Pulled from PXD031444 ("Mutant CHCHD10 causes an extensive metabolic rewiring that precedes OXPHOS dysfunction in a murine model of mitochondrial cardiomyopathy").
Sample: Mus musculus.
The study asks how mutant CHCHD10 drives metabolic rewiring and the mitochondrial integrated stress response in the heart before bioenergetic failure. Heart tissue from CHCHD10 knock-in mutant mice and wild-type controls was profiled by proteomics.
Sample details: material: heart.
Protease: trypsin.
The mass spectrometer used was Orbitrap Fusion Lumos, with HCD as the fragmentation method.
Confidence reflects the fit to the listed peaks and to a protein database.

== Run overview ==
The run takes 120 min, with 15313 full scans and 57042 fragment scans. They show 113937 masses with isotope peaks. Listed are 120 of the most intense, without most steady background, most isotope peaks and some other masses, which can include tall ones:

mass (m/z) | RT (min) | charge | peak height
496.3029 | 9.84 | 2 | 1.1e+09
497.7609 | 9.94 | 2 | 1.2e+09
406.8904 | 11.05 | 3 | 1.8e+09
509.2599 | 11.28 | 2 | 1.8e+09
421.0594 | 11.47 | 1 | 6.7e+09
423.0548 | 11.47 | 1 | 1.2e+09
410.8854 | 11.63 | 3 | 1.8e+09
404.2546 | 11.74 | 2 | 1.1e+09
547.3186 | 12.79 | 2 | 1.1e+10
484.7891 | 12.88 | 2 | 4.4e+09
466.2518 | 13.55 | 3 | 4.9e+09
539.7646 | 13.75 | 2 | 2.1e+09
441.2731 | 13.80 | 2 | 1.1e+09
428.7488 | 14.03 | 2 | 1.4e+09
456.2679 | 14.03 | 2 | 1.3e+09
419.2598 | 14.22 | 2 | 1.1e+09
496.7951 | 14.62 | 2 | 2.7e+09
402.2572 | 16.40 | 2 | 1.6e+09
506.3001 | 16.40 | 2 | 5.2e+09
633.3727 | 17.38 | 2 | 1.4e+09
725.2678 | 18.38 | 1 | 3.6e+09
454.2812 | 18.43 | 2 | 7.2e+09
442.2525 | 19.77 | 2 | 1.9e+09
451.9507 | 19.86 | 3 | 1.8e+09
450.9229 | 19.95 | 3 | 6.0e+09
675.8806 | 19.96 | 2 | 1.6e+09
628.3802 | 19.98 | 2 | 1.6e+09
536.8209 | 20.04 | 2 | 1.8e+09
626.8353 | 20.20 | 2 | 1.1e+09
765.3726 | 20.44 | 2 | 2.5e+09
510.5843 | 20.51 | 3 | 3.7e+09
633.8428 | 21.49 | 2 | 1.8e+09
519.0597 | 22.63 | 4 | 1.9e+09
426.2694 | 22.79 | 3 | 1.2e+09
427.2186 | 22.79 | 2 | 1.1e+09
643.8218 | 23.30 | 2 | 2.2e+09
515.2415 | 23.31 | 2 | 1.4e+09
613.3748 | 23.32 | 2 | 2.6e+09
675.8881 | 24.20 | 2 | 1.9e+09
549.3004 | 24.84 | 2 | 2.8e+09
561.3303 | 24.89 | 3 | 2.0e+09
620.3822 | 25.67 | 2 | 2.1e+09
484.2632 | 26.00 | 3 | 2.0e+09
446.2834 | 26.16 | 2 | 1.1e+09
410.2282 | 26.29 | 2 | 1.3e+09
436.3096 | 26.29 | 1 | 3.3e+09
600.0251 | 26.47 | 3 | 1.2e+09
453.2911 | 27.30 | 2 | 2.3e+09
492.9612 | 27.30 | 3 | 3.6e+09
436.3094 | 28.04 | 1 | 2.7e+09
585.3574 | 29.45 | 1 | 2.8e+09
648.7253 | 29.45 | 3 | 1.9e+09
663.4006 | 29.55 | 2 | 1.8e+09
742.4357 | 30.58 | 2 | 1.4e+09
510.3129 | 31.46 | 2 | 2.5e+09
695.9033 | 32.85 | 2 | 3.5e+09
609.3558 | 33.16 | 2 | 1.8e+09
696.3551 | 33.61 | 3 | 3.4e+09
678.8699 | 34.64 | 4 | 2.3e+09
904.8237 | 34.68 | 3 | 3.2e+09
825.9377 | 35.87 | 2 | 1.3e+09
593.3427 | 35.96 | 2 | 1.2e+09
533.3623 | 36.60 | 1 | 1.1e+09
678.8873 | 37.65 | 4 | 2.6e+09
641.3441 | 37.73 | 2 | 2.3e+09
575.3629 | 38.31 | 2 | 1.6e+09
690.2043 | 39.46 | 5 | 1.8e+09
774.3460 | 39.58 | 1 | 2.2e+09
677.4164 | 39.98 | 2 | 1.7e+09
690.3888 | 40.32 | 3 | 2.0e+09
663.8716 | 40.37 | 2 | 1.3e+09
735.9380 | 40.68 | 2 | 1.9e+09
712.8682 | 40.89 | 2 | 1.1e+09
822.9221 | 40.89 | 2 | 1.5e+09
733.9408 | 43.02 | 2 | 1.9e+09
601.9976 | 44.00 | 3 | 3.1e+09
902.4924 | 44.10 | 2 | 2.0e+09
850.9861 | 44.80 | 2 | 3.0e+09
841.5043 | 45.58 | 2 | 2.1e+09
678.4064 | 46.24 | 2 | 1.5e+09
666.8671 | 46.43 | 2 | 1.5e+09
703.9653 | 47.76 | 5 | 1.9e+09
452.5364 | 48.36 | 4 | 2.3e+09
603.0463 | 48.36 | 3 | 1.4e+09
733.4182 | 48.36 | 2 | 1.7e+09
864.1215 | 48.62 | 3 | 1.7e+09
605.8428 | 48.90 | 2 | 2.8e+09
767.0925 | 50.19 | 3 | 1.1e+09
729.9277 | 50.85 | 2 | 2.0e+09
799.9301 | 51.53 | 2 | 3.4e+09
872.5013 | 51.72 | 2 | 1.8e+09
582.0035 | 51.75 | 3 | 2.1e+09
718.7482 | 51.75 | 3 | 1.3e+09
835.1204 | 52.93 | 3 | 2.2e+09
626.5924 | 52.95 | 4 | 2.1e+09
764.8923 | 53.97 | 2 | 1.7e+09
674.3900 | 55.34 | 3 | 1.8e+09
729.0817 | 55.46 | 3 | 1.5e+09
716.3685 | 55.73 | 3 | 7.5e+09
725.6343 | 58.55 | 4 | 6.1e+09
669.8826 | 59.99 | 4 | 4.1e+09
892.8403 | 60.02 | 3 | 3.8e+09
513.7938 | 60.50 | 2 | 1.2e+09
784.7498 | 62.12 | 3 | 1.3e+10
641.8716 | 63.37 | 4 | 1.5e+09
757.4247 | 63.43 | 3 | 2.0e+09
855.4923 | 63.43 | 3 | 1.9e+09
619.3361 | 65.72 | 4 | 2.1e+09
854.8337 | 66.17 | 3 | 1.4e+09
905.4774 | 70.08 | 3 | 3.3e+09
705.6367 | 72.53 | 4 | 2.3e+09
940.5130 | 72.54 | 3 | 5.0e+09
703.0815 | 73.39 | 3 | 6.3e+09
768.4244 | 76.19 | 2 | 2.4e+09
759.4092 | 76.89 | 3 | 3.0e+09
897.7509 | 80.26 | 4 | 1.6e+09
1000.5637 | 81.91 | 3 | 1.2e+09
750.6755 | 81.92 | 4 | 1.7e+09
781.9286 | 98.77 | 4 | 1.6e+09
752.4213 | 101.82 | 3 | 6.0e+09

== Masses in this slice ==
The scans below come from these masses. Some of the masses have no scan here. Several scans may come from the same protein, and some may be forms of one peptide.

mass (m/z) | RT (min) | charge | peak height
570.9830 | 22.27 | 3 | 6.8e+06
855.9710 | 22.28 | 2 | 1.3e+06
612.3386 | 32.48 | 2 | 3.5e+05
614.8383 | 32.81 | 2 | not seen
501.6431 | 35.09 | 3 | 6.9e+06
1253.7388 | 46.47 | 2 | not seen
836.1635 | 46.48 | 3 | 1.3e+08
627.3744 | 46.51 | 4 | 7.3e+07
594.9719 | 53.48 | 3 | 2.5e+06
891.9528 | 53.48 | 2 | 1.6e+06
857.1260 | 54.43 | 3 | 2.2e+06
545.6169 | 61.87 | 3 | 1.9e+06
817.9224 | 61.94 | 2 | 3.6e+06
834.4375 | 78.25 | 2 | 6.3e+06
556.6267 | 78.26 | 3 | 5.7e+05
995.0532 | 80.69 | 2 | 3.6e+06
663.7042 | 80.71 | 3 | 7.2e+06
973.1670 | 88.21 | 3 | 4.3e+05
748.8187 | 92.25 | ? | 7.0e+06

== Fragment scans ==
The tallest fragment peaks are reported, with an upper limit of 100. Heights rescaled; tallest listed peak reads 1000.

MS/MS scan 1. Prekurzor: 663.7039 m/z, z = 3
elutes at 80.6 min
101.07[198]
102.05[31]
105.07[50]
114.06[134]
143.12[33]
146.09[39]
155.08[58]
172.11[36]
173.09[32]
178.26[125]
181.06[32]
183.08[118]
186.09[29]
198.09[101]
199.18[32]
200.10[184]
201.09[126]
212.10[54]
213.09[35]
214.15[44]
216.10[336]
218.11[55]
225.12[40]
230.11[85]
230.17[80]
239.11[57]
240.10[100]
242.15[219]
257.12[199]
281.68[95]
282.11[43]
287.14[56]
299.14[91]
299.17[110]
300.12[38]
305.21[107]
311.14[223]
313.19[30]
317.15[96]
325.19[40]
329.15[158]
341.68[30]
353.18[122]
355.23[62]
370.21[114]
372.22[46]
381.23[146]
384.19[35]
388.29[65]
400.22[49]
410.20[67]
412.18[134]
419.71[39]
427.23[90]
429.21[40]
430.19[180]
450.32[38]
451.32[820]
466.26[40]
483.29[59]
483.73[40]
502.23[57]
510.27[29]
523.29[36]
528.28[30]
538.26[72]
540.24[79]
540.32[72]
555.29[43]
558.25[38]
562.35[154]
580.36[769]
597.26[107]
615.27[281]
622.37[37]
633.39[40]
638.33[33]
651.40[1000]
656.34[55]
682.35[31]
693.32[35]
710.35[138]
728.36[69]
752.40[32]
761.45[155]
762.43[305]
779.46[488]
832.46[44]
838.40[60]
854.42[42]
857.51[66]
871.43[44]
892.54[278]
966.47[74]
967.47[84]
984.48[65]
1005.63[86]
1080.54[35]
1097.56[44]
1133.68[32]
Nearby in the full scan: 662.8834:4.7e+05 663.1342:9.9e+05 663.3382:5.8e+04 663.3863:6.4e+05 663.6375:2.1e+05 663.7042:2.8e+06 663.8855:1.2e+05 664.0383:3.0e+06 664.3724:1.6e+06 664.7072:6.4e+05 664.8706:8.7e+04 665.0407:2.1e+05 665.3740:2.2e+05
Fragment annotation:
- 101.07: Imm-Q
- 102.05: Imm-E
- 114.06: b1
- 172.11: internal QA-CO
- 173.09: a2
- 183.08: b2-H2O
- 186.09: internal QG
- 198.09: internal SQ-H2O
- 200.10: internal QA
- 201.09: b2
- 212.10: internal QT-H2O
- 214.15: internal IQ-CO
- 216.10: internal SQ
- 230.11: internal QT
- 242.15: internal IQ
- 257.12: internal QQ
- 281.68: y2-H2O++
- 287.14: internal TQG
- 299.14: internal SQT-H2O
- 299.17: internal QGI
- 305.21: whole tag
- 311.14: b3-H2O
- 313.19: internal LQA
- 317.15: internal SQT
- 329.15: b3
- 355.23: internal QLL
- 370.21: internal IQQ
- 381.23: y4-H2O++
- 400.22: internal TQGI
- 412.18: b4-H2O
- 427.23: internal QGIQ
- 430.19: b4
- 451.32: y1
- 483.29: internal IQQL
- 540.24: b5-H2O
- 558.25: b5
- 562.35: y2-H2O
- 580.36: y2
- 597.26: b6-H2O
- 615.27: b6
- 622.37: y8-H2O++
- 633.39: y3-H2O
- 651.40: y3
- 710.35: b7-H2O
- 728.36: b7
- 761.45: y4-H2O
- 762.43: y4-NH3
- 779.46: y4
- 838.40: b8-H2O
- 892.54: y5
- 966.47: b9-H2O
- 967.47: b9-H2O isotope
- 984.48: b9
- 1005.63: y6
- 1080.54: b10-NH3
- 1097.56: b10
- 1133.68: y7
Putative peptide: (ac)-ASQTQGIQQLLQAEK(tmtpro) (prob. 99%)

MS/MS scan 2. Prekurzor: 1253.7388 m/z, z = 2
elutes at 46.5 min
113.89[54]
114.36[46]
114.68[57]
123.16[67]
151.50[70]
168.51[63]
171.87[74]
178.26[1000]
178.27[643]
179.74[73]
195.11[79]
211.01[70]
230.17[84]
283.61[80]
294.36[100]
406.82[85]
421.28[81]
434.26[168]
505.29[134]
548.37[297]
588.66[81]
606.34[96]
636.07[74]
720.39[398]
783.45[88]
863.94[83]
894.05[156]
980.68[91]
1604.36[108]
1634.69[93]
Fragment annotation:
- 421.28: internal PPII
- 434.26: b1
- 505.29: b2
- 548.37: y2
- 606.34: b3
- 720.39: b4
- 894.05: y10++
- 980.68: y3
Putative peptide: (tmtpro)-EATNPPIIQEEK(tmtpro)PK(tmtpro) (prob. 90%)

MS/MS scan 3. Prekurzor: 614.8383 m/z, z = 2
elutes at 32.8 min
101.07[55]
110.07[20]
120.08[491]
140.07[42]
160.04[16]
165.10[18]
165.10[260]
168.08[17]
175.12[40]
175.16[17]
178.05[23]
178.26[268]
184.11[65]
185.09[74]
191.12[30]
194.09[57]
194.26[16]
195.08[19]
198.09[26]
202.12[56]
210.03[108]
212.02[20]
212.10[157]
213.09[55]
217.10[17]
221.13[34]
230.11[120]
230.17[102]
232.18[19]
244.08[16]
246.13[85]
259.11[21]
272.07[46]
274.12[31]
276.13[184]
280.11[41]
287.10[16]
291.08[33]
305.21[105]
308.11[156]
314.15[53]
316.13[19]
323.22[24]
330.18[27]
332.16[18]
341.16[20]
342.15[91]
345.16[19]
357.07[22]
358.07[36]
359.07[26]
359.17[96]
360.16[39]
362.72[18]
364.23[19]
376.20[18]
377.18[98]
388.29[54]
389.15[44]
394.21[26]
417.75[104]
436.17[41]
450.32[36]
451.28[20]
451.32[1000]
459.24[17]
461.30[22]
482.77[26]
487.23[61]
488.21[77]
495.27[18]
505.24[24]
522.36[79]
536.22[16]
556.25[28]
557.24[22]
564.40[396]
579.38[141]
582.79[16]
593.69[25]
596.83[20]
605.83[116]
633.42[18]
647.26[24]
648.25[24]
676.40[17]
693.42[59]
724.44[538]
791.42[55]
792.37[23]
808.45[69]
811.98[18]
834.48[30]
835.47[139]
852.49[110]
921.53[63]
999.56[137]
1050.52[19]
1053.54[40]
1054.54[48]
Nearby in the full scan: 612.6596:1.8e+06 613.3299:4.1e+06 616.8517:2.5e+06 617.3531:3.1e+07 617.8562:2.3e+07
Fragment annotation:
- 101.07: a1
- 120.08: Imm-F
- 202.12: a2
- 212.10: b2-H2O
- 213.09: b2-NH3
- 230.11: b2
- 246.13: internal C(cam)L-CO
- 274.12: internal C(cam)L
- 276.13: internal FQ
- 305.21: whole tag
- 359.17: b3-H2O
- 360.16: b3-NH3
- 377.18: b3
- 436.17: internal FQC(cam)
- 451.32: y1
- 487.23: b4-H2O
- 488.21: b4-NH3
- 505.24: b4
- 564.40: y2
- 605.83: prec-H2O++
- 647.26: b5-H2O
- 648.25: b5-NH3
- 724.44: y3
- 834.48: y4-H2O
- 835.47: y4-NH3
- 852.49: y4
- 999.56: y5
Putative peptide: QTFQC(cam)LK(tmtpro) (prob. 99%)

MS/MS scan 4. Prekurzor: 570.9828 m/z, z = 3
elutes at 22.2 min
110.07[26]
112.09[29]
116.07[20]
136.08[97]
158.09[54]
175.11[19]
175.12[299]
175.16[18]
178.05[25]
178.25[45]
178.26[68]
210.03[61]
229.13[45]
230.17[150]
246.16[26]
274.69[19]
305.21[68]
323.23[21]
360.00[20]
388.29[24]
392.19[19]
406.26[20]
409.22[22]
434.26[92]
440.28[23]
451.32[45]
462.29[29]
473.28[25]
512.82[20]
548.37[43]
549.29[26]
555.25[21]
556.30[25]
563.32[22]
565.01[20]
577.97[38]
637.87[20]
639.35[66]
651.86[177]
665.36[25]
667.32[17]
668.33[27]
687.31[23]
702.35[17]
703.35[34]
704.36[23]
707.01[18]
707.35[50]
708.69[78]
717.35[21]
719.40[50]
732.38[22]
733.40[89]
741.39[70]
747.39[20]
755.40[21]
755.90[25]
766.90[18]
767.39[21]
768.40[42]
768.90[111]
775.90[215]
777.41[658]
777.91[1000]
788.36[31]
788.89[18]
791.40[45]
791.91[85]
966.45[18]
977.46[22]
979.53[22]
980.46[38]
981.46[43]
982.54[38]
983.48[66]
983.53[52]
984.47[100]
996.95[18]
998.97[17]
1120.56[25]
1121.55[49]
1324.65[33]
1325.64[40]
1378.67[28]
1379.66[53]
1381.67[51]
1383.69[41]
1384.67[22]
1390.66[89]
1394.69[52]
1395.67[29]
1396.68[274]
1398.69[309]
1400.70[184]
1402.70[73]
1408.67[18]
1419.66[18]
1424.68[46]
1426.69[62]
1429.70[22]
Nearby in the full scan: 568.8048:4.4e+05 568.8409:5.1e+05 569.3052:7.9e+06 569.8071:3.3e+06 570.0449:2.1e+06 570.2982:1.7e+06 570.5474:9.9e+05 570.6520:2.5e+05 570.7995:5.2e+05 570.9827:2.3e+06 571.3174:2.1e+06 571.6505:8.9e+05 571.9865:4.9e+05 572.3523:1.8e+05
Fragment annotation:
- 112.09: Imm-R-NH3
- 136.08: Imm-Y
- 158.09: y1-NH3
- 175.12: y1
- 229.13: y2-NH3
- 246.16: y2
- 305.21: whole tag
- 392.19: y3-NH3
- 406.26: a1
- 409.22: y3
- 434.26: b1
- 462.29: b3++
- 512.82: b4++
- 555.25: y4-NH3
- 639.35: y8++
- 651.86: b6++
- 687.31: y5
- 733.40: b7++
- 788.36: y6
Putative peptide: (tmtpro)-EGK(tmtpro)TDYYAR (prob. 99%)

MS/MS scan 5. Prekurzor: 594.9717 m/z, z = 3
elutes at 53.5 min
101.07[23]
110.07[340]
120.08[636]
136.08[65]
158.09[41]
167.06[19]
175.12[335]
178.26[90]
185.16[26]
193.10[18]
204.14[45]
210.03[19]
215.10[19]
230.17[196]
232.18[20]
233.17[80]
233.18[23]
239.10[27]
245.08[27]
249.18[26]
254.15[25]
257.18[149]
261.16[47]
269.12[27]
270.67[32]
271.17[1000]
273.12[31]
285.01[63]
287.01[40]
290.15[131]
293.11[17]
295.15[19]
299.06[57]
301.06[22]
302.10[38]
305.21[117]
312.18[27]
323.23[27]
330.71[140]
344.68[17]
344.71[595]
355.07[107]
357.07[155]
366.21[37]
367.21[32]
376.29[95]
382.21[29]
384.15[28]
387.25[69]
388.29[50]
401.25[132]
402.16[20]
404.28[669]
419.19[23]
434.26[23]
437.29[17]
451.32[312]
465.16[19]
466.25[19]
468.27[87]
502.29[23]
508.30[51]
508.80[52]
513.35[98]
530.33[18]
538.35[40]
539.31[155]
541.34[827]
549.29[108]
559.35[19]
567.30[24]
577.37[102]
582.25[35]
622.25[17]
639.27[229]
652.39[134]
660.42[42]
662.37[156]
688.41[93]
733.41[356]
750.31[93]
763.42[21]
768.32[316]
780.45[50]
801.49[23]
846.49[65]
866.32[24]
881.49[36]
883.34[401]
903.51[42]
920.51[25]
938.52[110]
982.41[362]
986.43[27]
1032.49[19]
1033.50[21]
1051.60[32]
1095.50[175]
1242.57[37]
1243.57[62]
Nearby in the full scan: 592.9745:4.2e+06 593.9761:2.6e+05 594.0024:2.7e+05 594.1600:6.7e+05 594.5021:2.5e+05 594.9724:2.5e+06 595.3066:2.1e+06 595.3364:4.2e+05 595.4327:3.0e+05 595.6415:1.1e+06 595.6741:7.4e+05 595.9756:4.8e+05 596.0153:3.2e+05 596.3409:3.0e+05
Fragment annotation:
- 110.07: Imm-H
- 120.08: Imm-F
- 136.08: Imm-Y
- 158.09: y1-NH3
- 175.12: y1
- 215.10: internal VD
- 233.17: internal FL-CO
- 245.08: internal DE
- 261.16: internal FL
- 271.17: b2++
- 273.12: y2-NH3
- 290.15: y2
- 293.11: internal YE
- 302.10: internal DEG
- 305.21: whole tag
- 344.71: b3++
- 376.29: a1
- 401.25: b4++
- 402.16: y3-NH3
- 404.28: b1
- 419.19: y3
- 465.16: internal DEGY
- 508.30: b6++
- 508.80: b6++ isotope
- 513.35: a2
- 541.34: b2
- 582.25: y4
- 622.25: y5-NH3
- 639.27: y5
- 660.42: a3
- 688.41: b3
- 750.31: y6-H2O
- 768.32: y6
- 801.49: b4
- 866.32: y7-NH3
- 883.34: y7
- 982.41: y8
- 1095.50: y9
- 1242.57: y10
Putative peptide: (tmtpro)-VHFLVDEGYEDR (prob. 99%)
Apparently also in the isolation window: (tmtpro)-EDLALGTQLAGVHR (3+), giving y2 312.18, y4 468.27, y5 539.31, b2 549.29, y6 652.39, b3 662.37, b4 733.41, y7 780.45, b5 846.49, y8 881.49, b6 903.51, y9 938.52, y10 1051.60

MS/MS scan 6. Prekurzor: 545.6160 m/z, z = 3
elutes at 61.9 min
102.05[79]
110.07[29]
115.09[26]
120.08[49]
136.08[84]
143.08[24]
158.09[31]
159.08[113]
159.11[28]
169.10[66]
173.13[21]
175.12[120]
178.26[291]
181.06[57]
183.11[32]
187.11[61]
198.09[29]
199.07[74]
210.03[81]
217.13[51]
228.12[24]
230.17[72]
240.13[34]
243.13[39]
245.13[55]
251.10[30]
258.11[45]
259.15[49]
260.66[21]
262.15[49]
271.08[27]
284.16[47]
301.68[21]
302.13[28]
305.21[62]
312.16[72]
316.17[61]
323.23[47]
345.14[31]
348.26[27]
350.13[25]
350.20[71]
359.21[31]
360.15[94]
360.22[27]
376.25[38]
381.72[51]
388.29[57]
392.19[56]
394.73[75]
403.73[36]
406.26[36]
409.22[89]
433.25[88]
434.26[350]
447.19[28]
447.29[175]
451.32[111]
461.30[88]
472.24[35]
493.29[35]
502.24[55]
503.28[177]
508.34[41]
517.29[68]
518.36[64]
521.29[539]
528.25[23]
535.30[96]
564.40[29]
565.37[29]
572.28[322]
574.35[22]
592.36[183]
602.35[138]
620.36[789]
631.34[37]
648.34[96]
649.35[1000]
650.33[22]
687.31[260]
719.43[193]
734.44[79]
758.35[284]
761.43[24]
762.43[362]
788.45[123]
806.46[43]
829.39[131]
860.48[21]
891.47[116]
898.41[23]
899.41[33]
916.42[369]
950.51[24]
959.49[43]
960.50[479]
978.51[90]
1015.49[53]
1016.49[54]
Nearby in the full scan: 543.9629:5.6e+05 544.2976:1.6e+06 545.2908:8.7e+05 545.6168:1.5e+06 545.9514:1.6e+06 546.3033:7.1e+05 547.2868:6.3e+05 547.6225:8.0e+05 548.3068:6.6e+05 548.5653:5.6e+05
Fragment annotation:
- 102.05: Imm-E
- 115.09: internal AA-CO
- 120.08: Imm-F
- 136.08: Imm-Y
- 143.08: internal AA
- 158.09: y1-NH3
- 159.08: internal SA
- 159.11: internal SV-CO
- 169.10: internal SV-H2O
- 175.12: y1
- 187.11: internal SV
- 245.13: y2-NH3
- 258.11: internal AAD
- 262.15: y2
- 305.21: whole tag
- 345.14: internal SAAD
- 350.13: internal ADY
- 392.19: y3-NH3
- 406.26: a1
- 409.22: y3
- 434.26: b1
- 493.29: a2
- 503.28: b2-H2O
- 521.29: b2
- 572.28: y4
- 592.36: a3
- 602.35: b3-H2O
- 620.36: b3
- 687.31: y5
- 719.43: b4
- 758.35: y6
- 788.45: b5-H2O
- 806.46: b5
- 829.39: y7
- 898.41: y8-H2O
- 916.42: y8
- 1015.49: y9
- 1016.49: y9 isotope
Putative peptide: (tmtpro)-ESVVSAADYFSR (prob. 99%)

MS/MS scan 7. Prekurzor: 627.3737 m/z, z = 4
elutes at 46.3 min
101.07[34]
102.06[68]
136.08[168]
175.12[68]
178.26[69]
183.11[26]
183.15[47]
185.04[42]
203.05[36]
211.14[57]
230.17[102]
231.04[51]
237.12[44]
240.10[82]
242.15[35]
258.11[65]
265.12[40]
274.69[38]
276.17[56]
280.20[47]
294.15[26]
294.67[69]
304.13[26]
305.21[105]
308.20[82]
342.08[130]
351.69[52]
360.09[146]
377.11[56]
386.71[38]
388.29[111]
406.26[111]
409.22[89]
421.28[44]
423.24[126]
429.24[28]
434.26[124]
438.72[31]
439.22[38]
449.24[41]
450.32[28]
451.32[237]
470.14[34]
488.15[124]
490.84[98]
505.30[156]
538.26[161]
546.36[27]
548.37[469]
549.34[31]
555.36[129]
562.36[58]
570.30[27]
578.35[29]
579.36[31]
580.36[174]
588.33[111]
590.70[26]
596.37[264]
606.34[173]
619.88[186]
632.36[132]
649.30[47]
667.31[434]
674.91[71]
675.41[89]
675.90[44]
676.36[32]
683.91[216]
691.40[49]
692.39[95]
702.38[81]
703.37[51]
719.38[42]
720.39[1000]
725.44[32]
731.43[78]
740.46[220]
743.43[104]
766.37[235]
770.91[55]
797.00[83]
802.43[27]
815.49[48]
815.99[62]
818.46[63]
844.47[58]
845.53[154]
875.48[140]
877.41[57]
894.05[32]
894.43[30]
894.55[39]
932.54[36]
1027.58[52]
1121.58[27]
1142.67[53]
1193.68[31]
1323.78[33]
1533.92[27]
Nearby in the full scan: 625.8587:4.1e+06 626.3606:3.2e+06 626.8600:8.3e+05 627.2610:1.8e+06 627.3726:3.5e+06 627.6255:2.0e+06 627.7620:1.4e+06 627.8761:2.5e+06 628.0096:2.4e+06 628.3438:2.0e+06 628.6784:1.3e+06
Same neutral mass as scan 2, at another charge and at about the same time. Recurring here: scan 2's b1, b2, b3, b4, y2 and y10++.
Fragment annotation:
- 101.07: Imm-Q
- 102.06: Imm-E
- 183.15: internal PI-CO
- 211.14: internal PI
- 240.10: internal QE-H2O
- 242.15: internal IQ
- 258.11: internal QE
- 274.69: y2++
- 305.21: whole tag
- 308.20: internal PPI
- 406.26: a1
- 421.28: internal PPII
- 434.26: b1
- 451.32: y1
- 490.84: y3++
- 505.30: b2
- 546.36: y4-H2O++
- 548.37: y2
- 549.34: internal PPIIQ
- 555.36: y4++
- 578.35: a3
- 588.33: b3-H2O
- 596.37: y10+++
- 606.34: b3
- 619.88: y5++
- 674.91: y6-H2O++
- 675.41: y6-H2O++ isotope
- 683.91: y6++
- 691.40: internal EEK(tmtpro)
- 692.39: a4
- 702.38: b4-H2O
- 703.37: b4-NH3
- 720.39: b4
- 740.46: y7++
- 797.00: y8++
- 845.53: y9++
- 894.05: y10++
- 894.55: y10++ isotope
- 1027.58: b7
Putative peptide: (tmtpro)-EATNPPIIQEEK(tmtpro)PK(tmtpro) (prob. 99%)
Apparently also in the isolation window: (tmtpro)-TPEVSGYTYEK(tmtpro) (3+), giving y2 580.36, b3 632.36, b4 731.43, y3 743.43, b5 818.46, y4 844.47, b6 875.48

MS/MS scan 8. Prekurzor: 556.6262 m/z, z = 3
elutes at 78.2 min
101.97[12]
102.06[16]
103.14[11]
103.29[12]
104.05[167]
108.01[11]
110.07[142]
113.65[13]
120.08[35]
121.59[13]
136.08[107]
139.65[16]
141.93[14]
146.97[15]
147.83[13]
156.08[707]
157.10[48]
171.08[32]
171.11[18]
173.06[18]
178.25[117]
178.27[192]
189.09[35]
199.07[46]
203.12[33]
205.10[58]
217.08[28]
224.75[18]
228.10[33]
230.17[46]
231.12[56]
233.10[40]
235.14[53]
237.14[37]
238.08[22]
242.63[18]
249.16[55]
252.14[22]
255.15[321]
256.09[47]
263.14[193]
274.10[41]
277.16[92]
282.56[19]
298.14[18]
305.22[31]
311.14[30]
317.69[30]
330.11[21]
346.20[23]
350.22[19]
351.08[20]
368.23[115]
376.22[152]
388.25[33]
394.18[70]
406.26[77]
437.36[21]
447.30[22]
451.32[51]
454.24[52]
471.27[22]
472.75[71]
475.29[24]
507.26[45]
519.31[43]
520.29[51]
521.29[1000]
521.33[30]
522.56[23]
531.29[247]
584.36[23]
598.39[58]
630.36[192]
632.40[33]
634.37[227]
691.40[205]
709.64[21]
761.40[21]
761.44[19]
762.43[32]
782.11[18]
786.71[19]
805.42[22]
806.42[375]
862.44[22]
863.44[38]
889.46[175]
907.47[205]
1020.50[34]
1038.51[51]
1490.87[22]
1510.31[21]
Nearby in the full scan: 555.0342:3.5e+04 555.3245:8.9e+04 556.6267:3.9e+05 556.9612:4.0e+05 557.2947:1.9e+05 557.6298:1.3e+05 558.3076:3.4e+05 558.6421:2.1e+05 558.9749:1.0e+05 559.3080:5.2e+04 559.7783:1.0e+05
Fragment annotation:
- 104.05: Imm-M
- 110.07: Imm-H
- 136.08: Imm-Y
- 156.08: y1
- 171.11: internal IG
- 173.06: internal GD
- 189.09: internal DT-CO
- 199.07: internal DT-H2O
- 203.12: internal MV-CO
- 205.10: internal TM-CO
- 217.08: internal DT
- 231.12: internal MV
- 233.10: internal TM
- 235.14: internal VY-CO
- 237.14: y2-H2O
- 249.16: internal YL-CO
- 255.15: y2
- 256.09: internal GDT-H2O
- 263.14: internal VY
- 274.10: internal GDT
- 277.16: internal YL
- 305.22: whole tag
- 350.22: y3-H2O
- 368.23: y3
- 376.22: internal VYL
- 394.18: internal MVY
- 406.26: b1
- 475.29: internal VYLV
- 507.26: internal MVYL
- 521.29: b2
- 531.29: y4
- 630.36: y5
- 634.37: b3
- 691.40: b4
- 761.40: y6
- 806.42: b5
- 862.44: y7
- 889.46: b6-H2O
- 907.47: b6
- 1020.50: b7-H2O
- 1038.51: b7
Putative peptide: (tmtpro)-TDIGDTMVYLVH (prob. 99%)

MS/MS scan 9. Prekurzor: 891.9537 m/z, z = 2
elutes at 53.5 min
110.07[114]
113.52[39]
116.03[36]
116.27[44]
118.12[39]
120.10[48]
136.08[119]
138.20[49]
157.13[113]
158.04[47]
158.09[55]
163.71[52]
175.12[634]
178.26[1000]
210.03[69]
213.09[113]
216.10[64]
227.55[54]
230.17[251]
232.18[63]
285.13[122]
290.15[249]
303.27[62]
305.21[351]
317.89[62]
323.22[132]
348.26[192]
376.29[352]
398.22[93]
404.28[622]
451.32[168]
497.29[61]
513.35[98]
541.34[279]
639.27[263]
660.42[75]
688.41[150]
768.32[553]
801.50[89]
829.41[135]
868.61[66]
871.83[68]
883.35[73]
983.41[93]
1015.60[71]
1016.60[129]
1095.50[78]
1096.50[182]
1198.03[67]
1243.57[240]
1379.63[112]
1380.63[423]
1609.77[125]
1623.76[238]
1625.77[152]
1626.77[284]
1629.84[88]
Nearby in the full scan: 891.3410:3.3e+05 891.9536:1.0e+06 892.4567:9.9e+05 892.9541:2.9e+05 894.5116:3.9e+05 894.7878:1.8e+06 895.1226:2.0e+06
The same neutral mass as scan 5, at another charge and at about the same time. Shared peaks include that scan's b3, b4, y1, y2, y5, y6, y7 and y9.
Fragment annotation:
- 110.07: Imm-H
- 136.08: Imm-Y
- 158.09: y1-NH3
- 175.12: y1
- 285.13: internal HF
- 290.15: y2
- 305.21: whole tag
- 376.29: a1
- 398.22: internal HFL
- 404.28: b1
- 497.29: internal HFLV
- 513.35: a2
- 541.34: b2
- 639.27: y5
- 660.42: a3
- 688.41: b3
- 768.32: y6
- 801.50: b4
- 883.35: y7
- 1015.60: b6
- 1095.50: y9
- 1379.63: y11
Putative peptide: (tmtpro)-VHFLVDEGYEDR (prob. 99%)

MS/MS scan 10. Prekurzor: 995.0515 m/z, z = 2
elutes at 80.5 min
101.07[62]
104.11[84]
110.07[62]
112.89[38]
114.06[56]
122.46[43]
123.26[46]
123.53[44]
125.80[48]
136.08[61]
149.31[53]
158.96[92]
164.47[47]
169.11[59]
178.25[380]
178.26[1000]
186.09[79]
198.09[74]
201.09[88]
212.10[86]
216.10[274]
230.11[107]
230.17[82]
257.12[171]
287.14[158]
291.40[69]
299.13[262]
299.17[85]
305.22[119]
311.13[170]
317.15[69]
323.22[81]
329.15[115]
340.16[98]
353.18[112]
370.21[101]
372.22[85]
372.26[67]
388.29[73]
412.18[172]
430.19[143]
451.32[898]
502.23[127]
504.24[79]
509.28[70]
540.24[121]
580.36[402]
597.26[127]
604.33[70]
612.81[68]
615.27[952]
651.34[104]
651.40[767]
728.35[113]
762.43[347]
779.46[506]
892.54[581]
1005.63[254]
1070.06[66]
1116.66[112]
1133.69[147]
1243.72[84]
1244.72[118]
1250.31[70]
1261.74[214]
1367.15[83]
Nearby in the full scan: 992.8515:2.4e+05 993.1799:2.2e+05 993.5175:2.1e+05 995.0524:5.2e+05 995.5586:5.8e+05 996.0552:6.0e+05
The same neutral mass as scan 1, in a different charge state and at about the same time. Recurring here: that scan's b7, y1, y2, y3, y4, y5, y6 and y7.
Fragment annotation:
- 101.07: Imm-Q
- 114.06: b1
- 186.09: internal QG
- 198.09: internal SQ-H2O
- 201.09: b2
- 212.10: internal QT-H2O
- 216.10: internal SQ
- 230.11: internal QT
- 257.12: internal QQ
- 287.14: internal TQG
- 299.13: internal SQT-H2O
- 299.17: internal QGI
- 305.22: whole tag
- 311.13: b3-H2O
- 317.15: internal SQT
- 329.15: b3
- 370.21: internal IQQ
- 412.18: b4-H2O
- 430.19: b4
- 451.32: y1
- 540.24: b5-H2O
- 580.36: y2
- 597.26: b6-H2O
- 615.27: b6
- 651.40: y3
- 728.35: b7
- 762.43: y4-NH3
- 779.46: y4
- 892.54: y5
- 1005.63: y6
- 1116.66: y7-NH3
- 1133.69: y7
- 1243.72: y8-H2O
- 1244.72: y8-NH3
- 1261.74: y8
Putative peptide: (ac)-ASQTQGIQQLLQAEK(tmtpro) (prob. 99%)

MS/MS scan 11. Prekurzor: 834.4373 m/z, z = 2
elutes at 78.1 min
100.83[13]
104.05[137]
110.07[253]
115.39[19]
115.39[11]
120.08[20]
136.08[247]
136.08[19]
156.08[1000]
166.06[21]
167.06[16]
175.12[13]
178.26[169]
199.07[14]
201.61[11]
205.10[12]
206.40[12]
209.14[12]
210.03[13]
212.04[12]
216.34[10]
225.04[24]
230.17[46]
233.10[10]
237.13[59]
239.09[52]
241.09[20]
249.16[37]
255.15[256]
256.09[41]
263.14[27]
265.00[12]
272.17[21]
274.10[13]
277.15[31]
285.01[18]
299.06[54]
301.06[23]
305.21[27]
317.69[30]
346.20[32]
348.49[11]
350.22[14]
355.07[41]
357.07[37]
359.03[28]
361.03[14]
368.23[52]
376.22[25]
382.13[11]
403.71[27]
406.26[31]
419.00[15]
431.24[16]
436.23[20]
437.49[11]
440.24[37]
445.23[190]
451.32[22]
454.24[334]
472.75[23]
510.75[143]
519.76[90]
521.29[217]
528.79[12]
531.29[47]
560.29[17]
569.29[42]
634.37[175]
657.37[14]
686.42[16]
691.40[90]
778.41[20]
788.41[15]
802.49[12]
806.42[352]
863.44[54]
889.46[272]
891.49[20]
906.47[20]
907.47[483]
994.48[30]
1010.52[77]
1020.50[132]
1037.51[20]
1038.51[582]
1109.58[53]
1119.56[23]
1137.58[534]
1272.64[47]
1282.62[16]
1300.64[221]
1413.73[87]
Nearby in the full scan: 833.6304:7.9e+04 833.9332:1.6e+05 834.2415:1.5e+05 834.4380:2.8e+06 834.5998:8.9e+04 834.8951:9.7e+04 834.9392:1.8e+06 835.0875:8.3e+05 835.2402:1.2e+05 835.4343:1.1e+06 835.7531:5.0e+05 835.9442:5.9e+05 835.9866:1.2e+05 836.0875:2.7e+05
Same neutral mass as scan 8, at another charge and at about the same time. Shared peaks include scan 8's b4, b5, b6, b7, y1, y2, y3 and y4.
Fragment annotation:
- 104.05: Imm-M
- 110.07: Imm-H
- 136.08: Imm-Y
- 156.08: y1
- 205.10: internal TM-CO
- 233.10: internal TM
- 237.13: y2-H2O
- 249.16: internal YL-CO
- 255.15: y2
- 256.09: internal GDT-H2O
- 263.14: internal VY
- 274.10: internal GDT
- 277.15: internal YL
- 305.21: whole tag
- 350.22: y3-H2O
- 368.23: y3
- 376.22: internal VYL
- 406.26: b1
- 521.29: b2
- 531.29: y4
- 634.37: b3
- 691.40: b4
- 788.41: b5-H2O
- 806.42: b5
- 889.46: b6-H2O
- 907.47: b6
- 1010.52: a7
- 1020.50: b7-H2O
- 1038.51: b7
- 1109.58: a8
- 1119.56: b8-H2O
- 1137.58: b8
- 1272.64: a9
- 1282.62: b9-H2O
- 1300.64: b9
- 1413.73: b10
Putative peptide: (tmtpro)-TDIGDTMVYLVH (prob. 99%)

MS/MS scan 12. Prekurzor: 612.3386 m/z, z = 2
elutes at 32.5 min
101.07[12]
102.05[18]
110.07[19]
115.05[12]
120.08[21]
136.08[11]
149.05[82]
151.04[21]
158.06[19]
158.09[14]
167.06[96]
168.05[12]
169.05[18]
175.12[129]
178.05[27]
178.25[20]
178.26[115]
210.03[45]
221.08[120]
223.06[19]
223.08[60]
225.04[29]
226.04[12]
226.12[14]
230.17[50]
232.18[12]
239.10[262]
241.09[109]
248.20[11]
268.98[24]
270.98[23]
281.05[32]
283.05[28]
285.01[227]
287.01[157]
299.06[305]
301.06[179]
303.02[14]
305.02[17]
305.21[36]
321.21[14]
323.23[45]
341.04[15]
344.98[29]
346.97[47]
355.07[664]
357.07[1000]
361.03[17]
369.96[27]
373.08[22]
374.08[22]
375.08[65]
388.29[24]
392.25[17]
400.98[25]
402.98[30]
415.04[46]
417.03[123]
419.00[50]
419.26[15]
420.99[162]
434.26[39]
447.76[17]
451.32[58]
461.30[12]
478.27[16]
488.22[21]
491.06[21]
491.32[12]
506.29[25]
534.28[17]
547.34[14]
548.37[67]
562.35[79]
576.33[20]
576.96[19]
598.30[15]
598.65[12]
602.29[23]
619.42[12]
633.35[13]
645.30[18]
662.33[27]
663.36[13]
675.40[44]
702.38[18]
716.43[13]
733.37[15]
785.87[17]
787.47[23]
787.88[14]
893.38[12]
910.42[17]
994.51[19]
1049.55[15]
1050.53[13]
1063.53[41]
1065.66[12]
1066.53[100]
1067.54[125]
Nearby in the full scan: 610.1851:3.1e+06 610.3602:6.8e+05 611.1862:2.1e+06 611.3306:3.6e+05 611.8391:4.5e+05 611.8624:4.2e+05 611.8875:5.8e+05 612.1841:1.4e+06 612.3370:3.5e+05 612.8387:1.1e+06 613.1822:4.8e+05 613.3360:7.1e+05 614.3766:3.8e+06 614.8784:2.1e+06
Fragment annotation:
- 120.08: Imm-F
- 158.09: y1-NH3
- 175.12: y1
- 305.21: whole tag
- 392.25: b1
- 491.32: b2
- 562.35: b3
- 645.30: y6-NH3
- 662.33: y6
- 716.43: b5
- 733.37: y7
- 787.47: b6
Putative peptide: (tmtpro)-SVAPGAFDR (prob. 90%)

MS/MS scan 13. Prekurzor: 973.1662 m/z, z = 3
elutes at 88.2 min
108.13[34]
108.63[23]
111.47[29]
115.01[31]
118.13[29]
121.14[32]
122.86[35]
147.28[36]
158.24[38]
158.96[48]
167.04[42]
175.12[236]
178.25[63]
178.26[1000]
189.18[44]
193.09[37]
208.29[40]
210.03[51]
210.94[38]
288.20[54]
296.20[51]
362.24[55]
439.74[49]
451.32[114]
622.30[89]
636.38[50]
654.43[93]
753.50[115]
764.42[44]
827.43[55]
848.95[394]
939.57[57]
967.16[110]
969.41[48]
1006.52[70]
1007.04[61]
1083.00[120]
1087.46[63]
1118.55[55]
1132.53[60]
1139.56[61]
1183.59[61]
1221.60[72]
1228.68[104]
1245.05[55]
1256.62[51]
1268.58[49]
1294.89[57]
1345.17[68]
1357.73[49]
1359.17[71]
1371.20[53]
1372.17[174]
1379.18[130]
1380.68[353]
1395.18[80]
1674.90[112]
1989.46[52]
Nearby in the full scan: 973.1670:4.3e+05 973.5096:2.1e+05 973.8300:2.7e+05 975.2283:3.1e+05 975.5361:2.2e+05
Fragment annotation:
- 175.12: y1
- 288.20: y2
- 296.20: internal VPV
- 622.30: b8++
- 654.43: y6
- 753.50: y7
- 764.42: y15++
- 939.57: y9
- 967.16: prec-H2O+++
- 1006.52: y19++
- 1083.00: b17++
- 1132.53: b18++
- 1139.56: y21++
- 1221.60: b20-H2O++
- 1228.68: y12
- 1256.62: y23++
- 1357.73: y13
- 1372.17: b23++
- 1674.90: y16
Putative peptide: (tmtpro)-TFSHELSDFGLESTTGEVPVVAIR with a sodium ion in place of a proton (+21.982 Da); the site is not settled (prob. 90%)

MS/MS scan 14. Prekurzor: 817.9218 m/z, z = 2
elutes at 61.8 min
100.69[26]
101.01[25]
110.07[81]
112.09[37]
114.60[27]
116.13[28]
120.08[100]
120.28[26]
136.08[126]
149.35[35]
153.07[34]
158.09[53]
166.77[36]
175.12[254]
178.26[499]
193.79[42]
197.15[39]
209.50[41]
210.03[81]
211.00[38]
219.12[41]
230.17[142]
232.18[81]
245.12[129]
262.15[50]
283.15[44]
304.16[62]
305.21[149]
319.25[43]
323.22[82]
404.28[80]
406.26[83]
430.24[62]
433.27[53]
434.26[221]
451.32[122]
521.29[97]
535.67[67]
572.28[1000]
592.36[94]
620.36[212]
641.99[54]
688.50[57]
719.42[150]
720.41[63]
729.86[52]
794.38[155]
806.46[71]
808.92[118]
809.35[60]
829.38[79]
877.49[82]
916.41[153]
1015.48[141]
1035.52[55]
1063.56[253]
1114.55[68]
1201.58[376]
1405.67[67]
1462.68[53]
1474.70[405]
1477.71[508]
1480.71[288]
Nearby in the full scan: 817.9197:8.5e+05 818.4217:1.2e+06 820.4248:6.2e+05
Same neutral mass as scan 6, in a different charge state and at about the same time. Recurring here: scan 6's b4, b5, y1, y2, y4, y7, y8 and y9.
Fragment annotation:
- 112.09: Imm-R-NH3
- 120.08: Imm-F
- 136.08: Imm-Y
- 158.09: y1-NH3
- 175.12: y1
- 245.12: y2-NH3
- 262.15: y2
- 305.21: whole tag
- 406.26: a1
- 434.26: b1
- 521.29: b2
- 572.28: y4
- 592.36: a3
- 620.36: b3
- 719.42: b4
- 806.46: b5
- 808.92: prec-H2O++
- 829.38: y7
- 877.49: b6
- 916.41: y8
- 1015.48: y9
- 1063.56: b8
- 1114.55: y10
- 1201.58: y11
Putative peptide: (tmtpro)-ESVVSAADYFSR (prob. 99%)

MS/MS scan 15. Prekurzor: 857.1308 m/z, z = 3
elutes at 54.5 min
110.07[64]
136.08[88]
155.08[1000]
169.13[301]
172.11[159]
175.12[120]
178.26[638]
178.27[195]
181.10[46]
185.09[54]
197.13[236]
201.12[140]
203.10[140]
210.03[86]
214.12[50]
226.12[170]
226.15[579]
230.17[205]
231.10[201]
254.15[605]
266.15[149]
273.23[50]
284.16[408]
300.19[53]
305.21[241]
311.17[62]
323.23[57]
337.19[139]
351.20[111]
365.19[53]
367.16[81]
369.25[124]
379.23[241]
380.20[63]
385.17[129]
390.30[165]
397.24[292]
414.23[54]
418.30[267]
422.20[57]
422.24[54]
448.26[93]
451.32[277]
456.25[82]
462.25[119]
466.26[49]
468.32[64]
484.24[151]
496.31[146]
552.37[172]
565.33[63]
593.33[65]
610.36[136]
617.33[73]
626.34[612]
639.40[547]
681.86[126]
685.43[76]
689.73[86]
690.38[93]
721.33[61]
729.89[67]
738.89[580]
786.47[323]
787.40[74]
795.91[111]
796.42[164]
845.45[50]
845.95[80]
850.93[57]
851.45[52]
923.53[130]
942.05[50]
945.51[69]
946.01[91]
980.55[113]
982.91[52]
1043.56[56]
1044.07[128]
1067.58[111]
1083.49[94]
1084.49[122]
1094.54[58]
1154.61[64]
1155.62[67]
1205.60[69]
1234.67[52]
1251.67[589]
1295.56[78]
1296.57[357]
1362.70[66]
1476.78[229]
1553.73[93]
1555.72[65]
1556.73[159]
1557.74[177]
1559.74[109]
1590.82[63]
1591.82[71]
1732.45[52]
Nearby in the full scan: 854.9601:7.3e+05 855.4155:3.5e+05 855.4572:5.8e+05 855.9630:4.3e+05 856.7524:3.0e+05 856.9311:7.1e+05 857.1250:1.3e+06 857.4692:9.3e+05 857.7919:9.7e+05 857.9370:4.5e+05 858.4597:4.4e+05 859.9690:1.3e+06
Fragment annotation:
- 110.07: Imm-H
- 203.10: a2
- 231.10: b2
- 254.15: internal PGV
- 266.15: internal PVS-H2O
- 284.16: internal PVS
- 300.19: internal VSL
- 305.21: whole tag
- 311.17: internal VNP
- 351.20: internal PGVP
- 367.16: b4-H2O
- 385.17: b4
- 397.24: internal PVSL
- 414.23: internal SLVN
- 451.32: y1
- 456.25: a5
- 484.24: b5
- 496.31: internal PVSLV
- 552.37: y2
- 610.36: internal PVSLVN
- 617.33: y9-H2O++
- 626.34: y9++
- 639.40: y3
- 681.86: y10-NH3++
- 729.89: y11-H2O++
- 738.89: y11++
- 786.47: y4
- 787.40: y12-NH3++
- 795.91: y12++
- 796.42: y12++ isotope
- 845.45: y13++
- 845.95: y13++ isotope
- 851.45: prec-NH3+++
- 923.53: y5
- 945.51: y15++
- 946.01: y15++ isotope
- 980.55: y6
- 1043.56: y17++
- 1044.07: y17++ isotope
- 1067.58: y7
- 1154.61: y8
- 1155.62: y8 isotope
- 1234.67: y21++
- 1251.67: y9
- 1362.70: y10-NH3
- 1476.78: y11
- 1590.82: y12
- 1591.82: y12 isotope
Putative peptide: TEPGVPVSLVNPQPSSGHFSTK(tmtpro) (prob. 90%)

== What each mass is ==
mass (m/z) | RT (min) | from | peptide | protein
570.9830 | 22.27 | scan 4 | (tmtpro)-EGK(tmtpro)TDYYAR | Rpl5
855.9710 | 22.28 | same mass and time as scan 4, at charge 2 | (tmtpro)-EGK(tmtpro)TDYYAR | Rpl5
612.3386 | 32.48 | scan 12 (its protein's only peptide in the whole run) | (tmtpro)-SVAPGAFDR | Gp5 (rests on one peptide)
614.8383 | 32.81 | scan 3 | QTFQC(cam)LK(tmtpro) | Lars1
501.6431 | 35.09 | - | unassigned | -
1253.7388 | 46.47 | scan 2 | (tmtpro)-EATNPPIIQEEK(tmtpro)PK(tmtpro) | Pdia3
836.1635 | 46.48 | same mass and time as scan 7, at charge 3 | (tmtpro)-EATNPPIIQEEK(tmtpro)PK(tmtpro) | Pdia3
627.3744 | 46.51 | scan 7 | (tmtpro)-EATNPPIIQEEK(tmtpro)PK(tmtpro) | Pdia3
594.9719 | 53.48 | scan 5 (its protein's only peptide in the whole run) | (tmtpro)-VHFLVDEGYEDR | Pter (rests on one peptide)
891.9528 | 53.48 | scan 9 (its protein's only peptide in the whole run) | (tmtpro)-VHFLVDEGYEDR | Pter (rests on one peptide)
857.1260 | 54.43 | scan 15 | TEPGVPVSLVNPQPSSGHFSTK(tmtpro) | Lars1
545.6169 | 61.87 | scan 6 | (tmtpro)-ESVVSAADYFSR | Lrrfip2
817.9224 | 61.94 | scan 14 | (tmtpro)-ESVVSAADYFSR | Lrrfip2
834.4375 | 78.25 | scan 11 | (tmtpro)-TDIGDTMVYLVH | Lars1
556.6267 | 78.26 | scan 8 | (tmtpro)-TDIGDTMVYLVH | Lars1
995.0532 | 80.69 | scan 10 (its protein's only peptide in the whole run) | (ac)-ASQTQGIQQLLQAEK(tmtpro) | Atp6v1g2 (rests on one peptide)
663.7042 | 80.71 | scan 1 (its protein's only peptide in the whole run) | (ac)-ASQTQGIQQLLQAEK(tmtpro) | Atp6v1g2 (rests on one peptide)
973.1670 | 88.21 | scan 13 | (tmtpro)-TFSHELSDFGLESTTGEVPVVAIR, carrying a sodium ion in place of a proton (+21.982 Da) at an undetermined site | Pdia3
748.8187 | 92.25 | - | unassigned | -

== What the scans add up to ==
- Scans 2, 7 and 13: 2 peptides of Protein disulfide-isomerase A3 (Pdia3, P27773). These scans cover residues 306-329 and 483-496 of its 505 residues.
- Scans 3, 8, 11 and 15: 3 peptides of Leucine--tRNA ligase, cytoplasmic (Lars1, Q8BMJ2). These scans cover residues 544-550, 1065-1086 and 1167-1178 of its 1178 residues.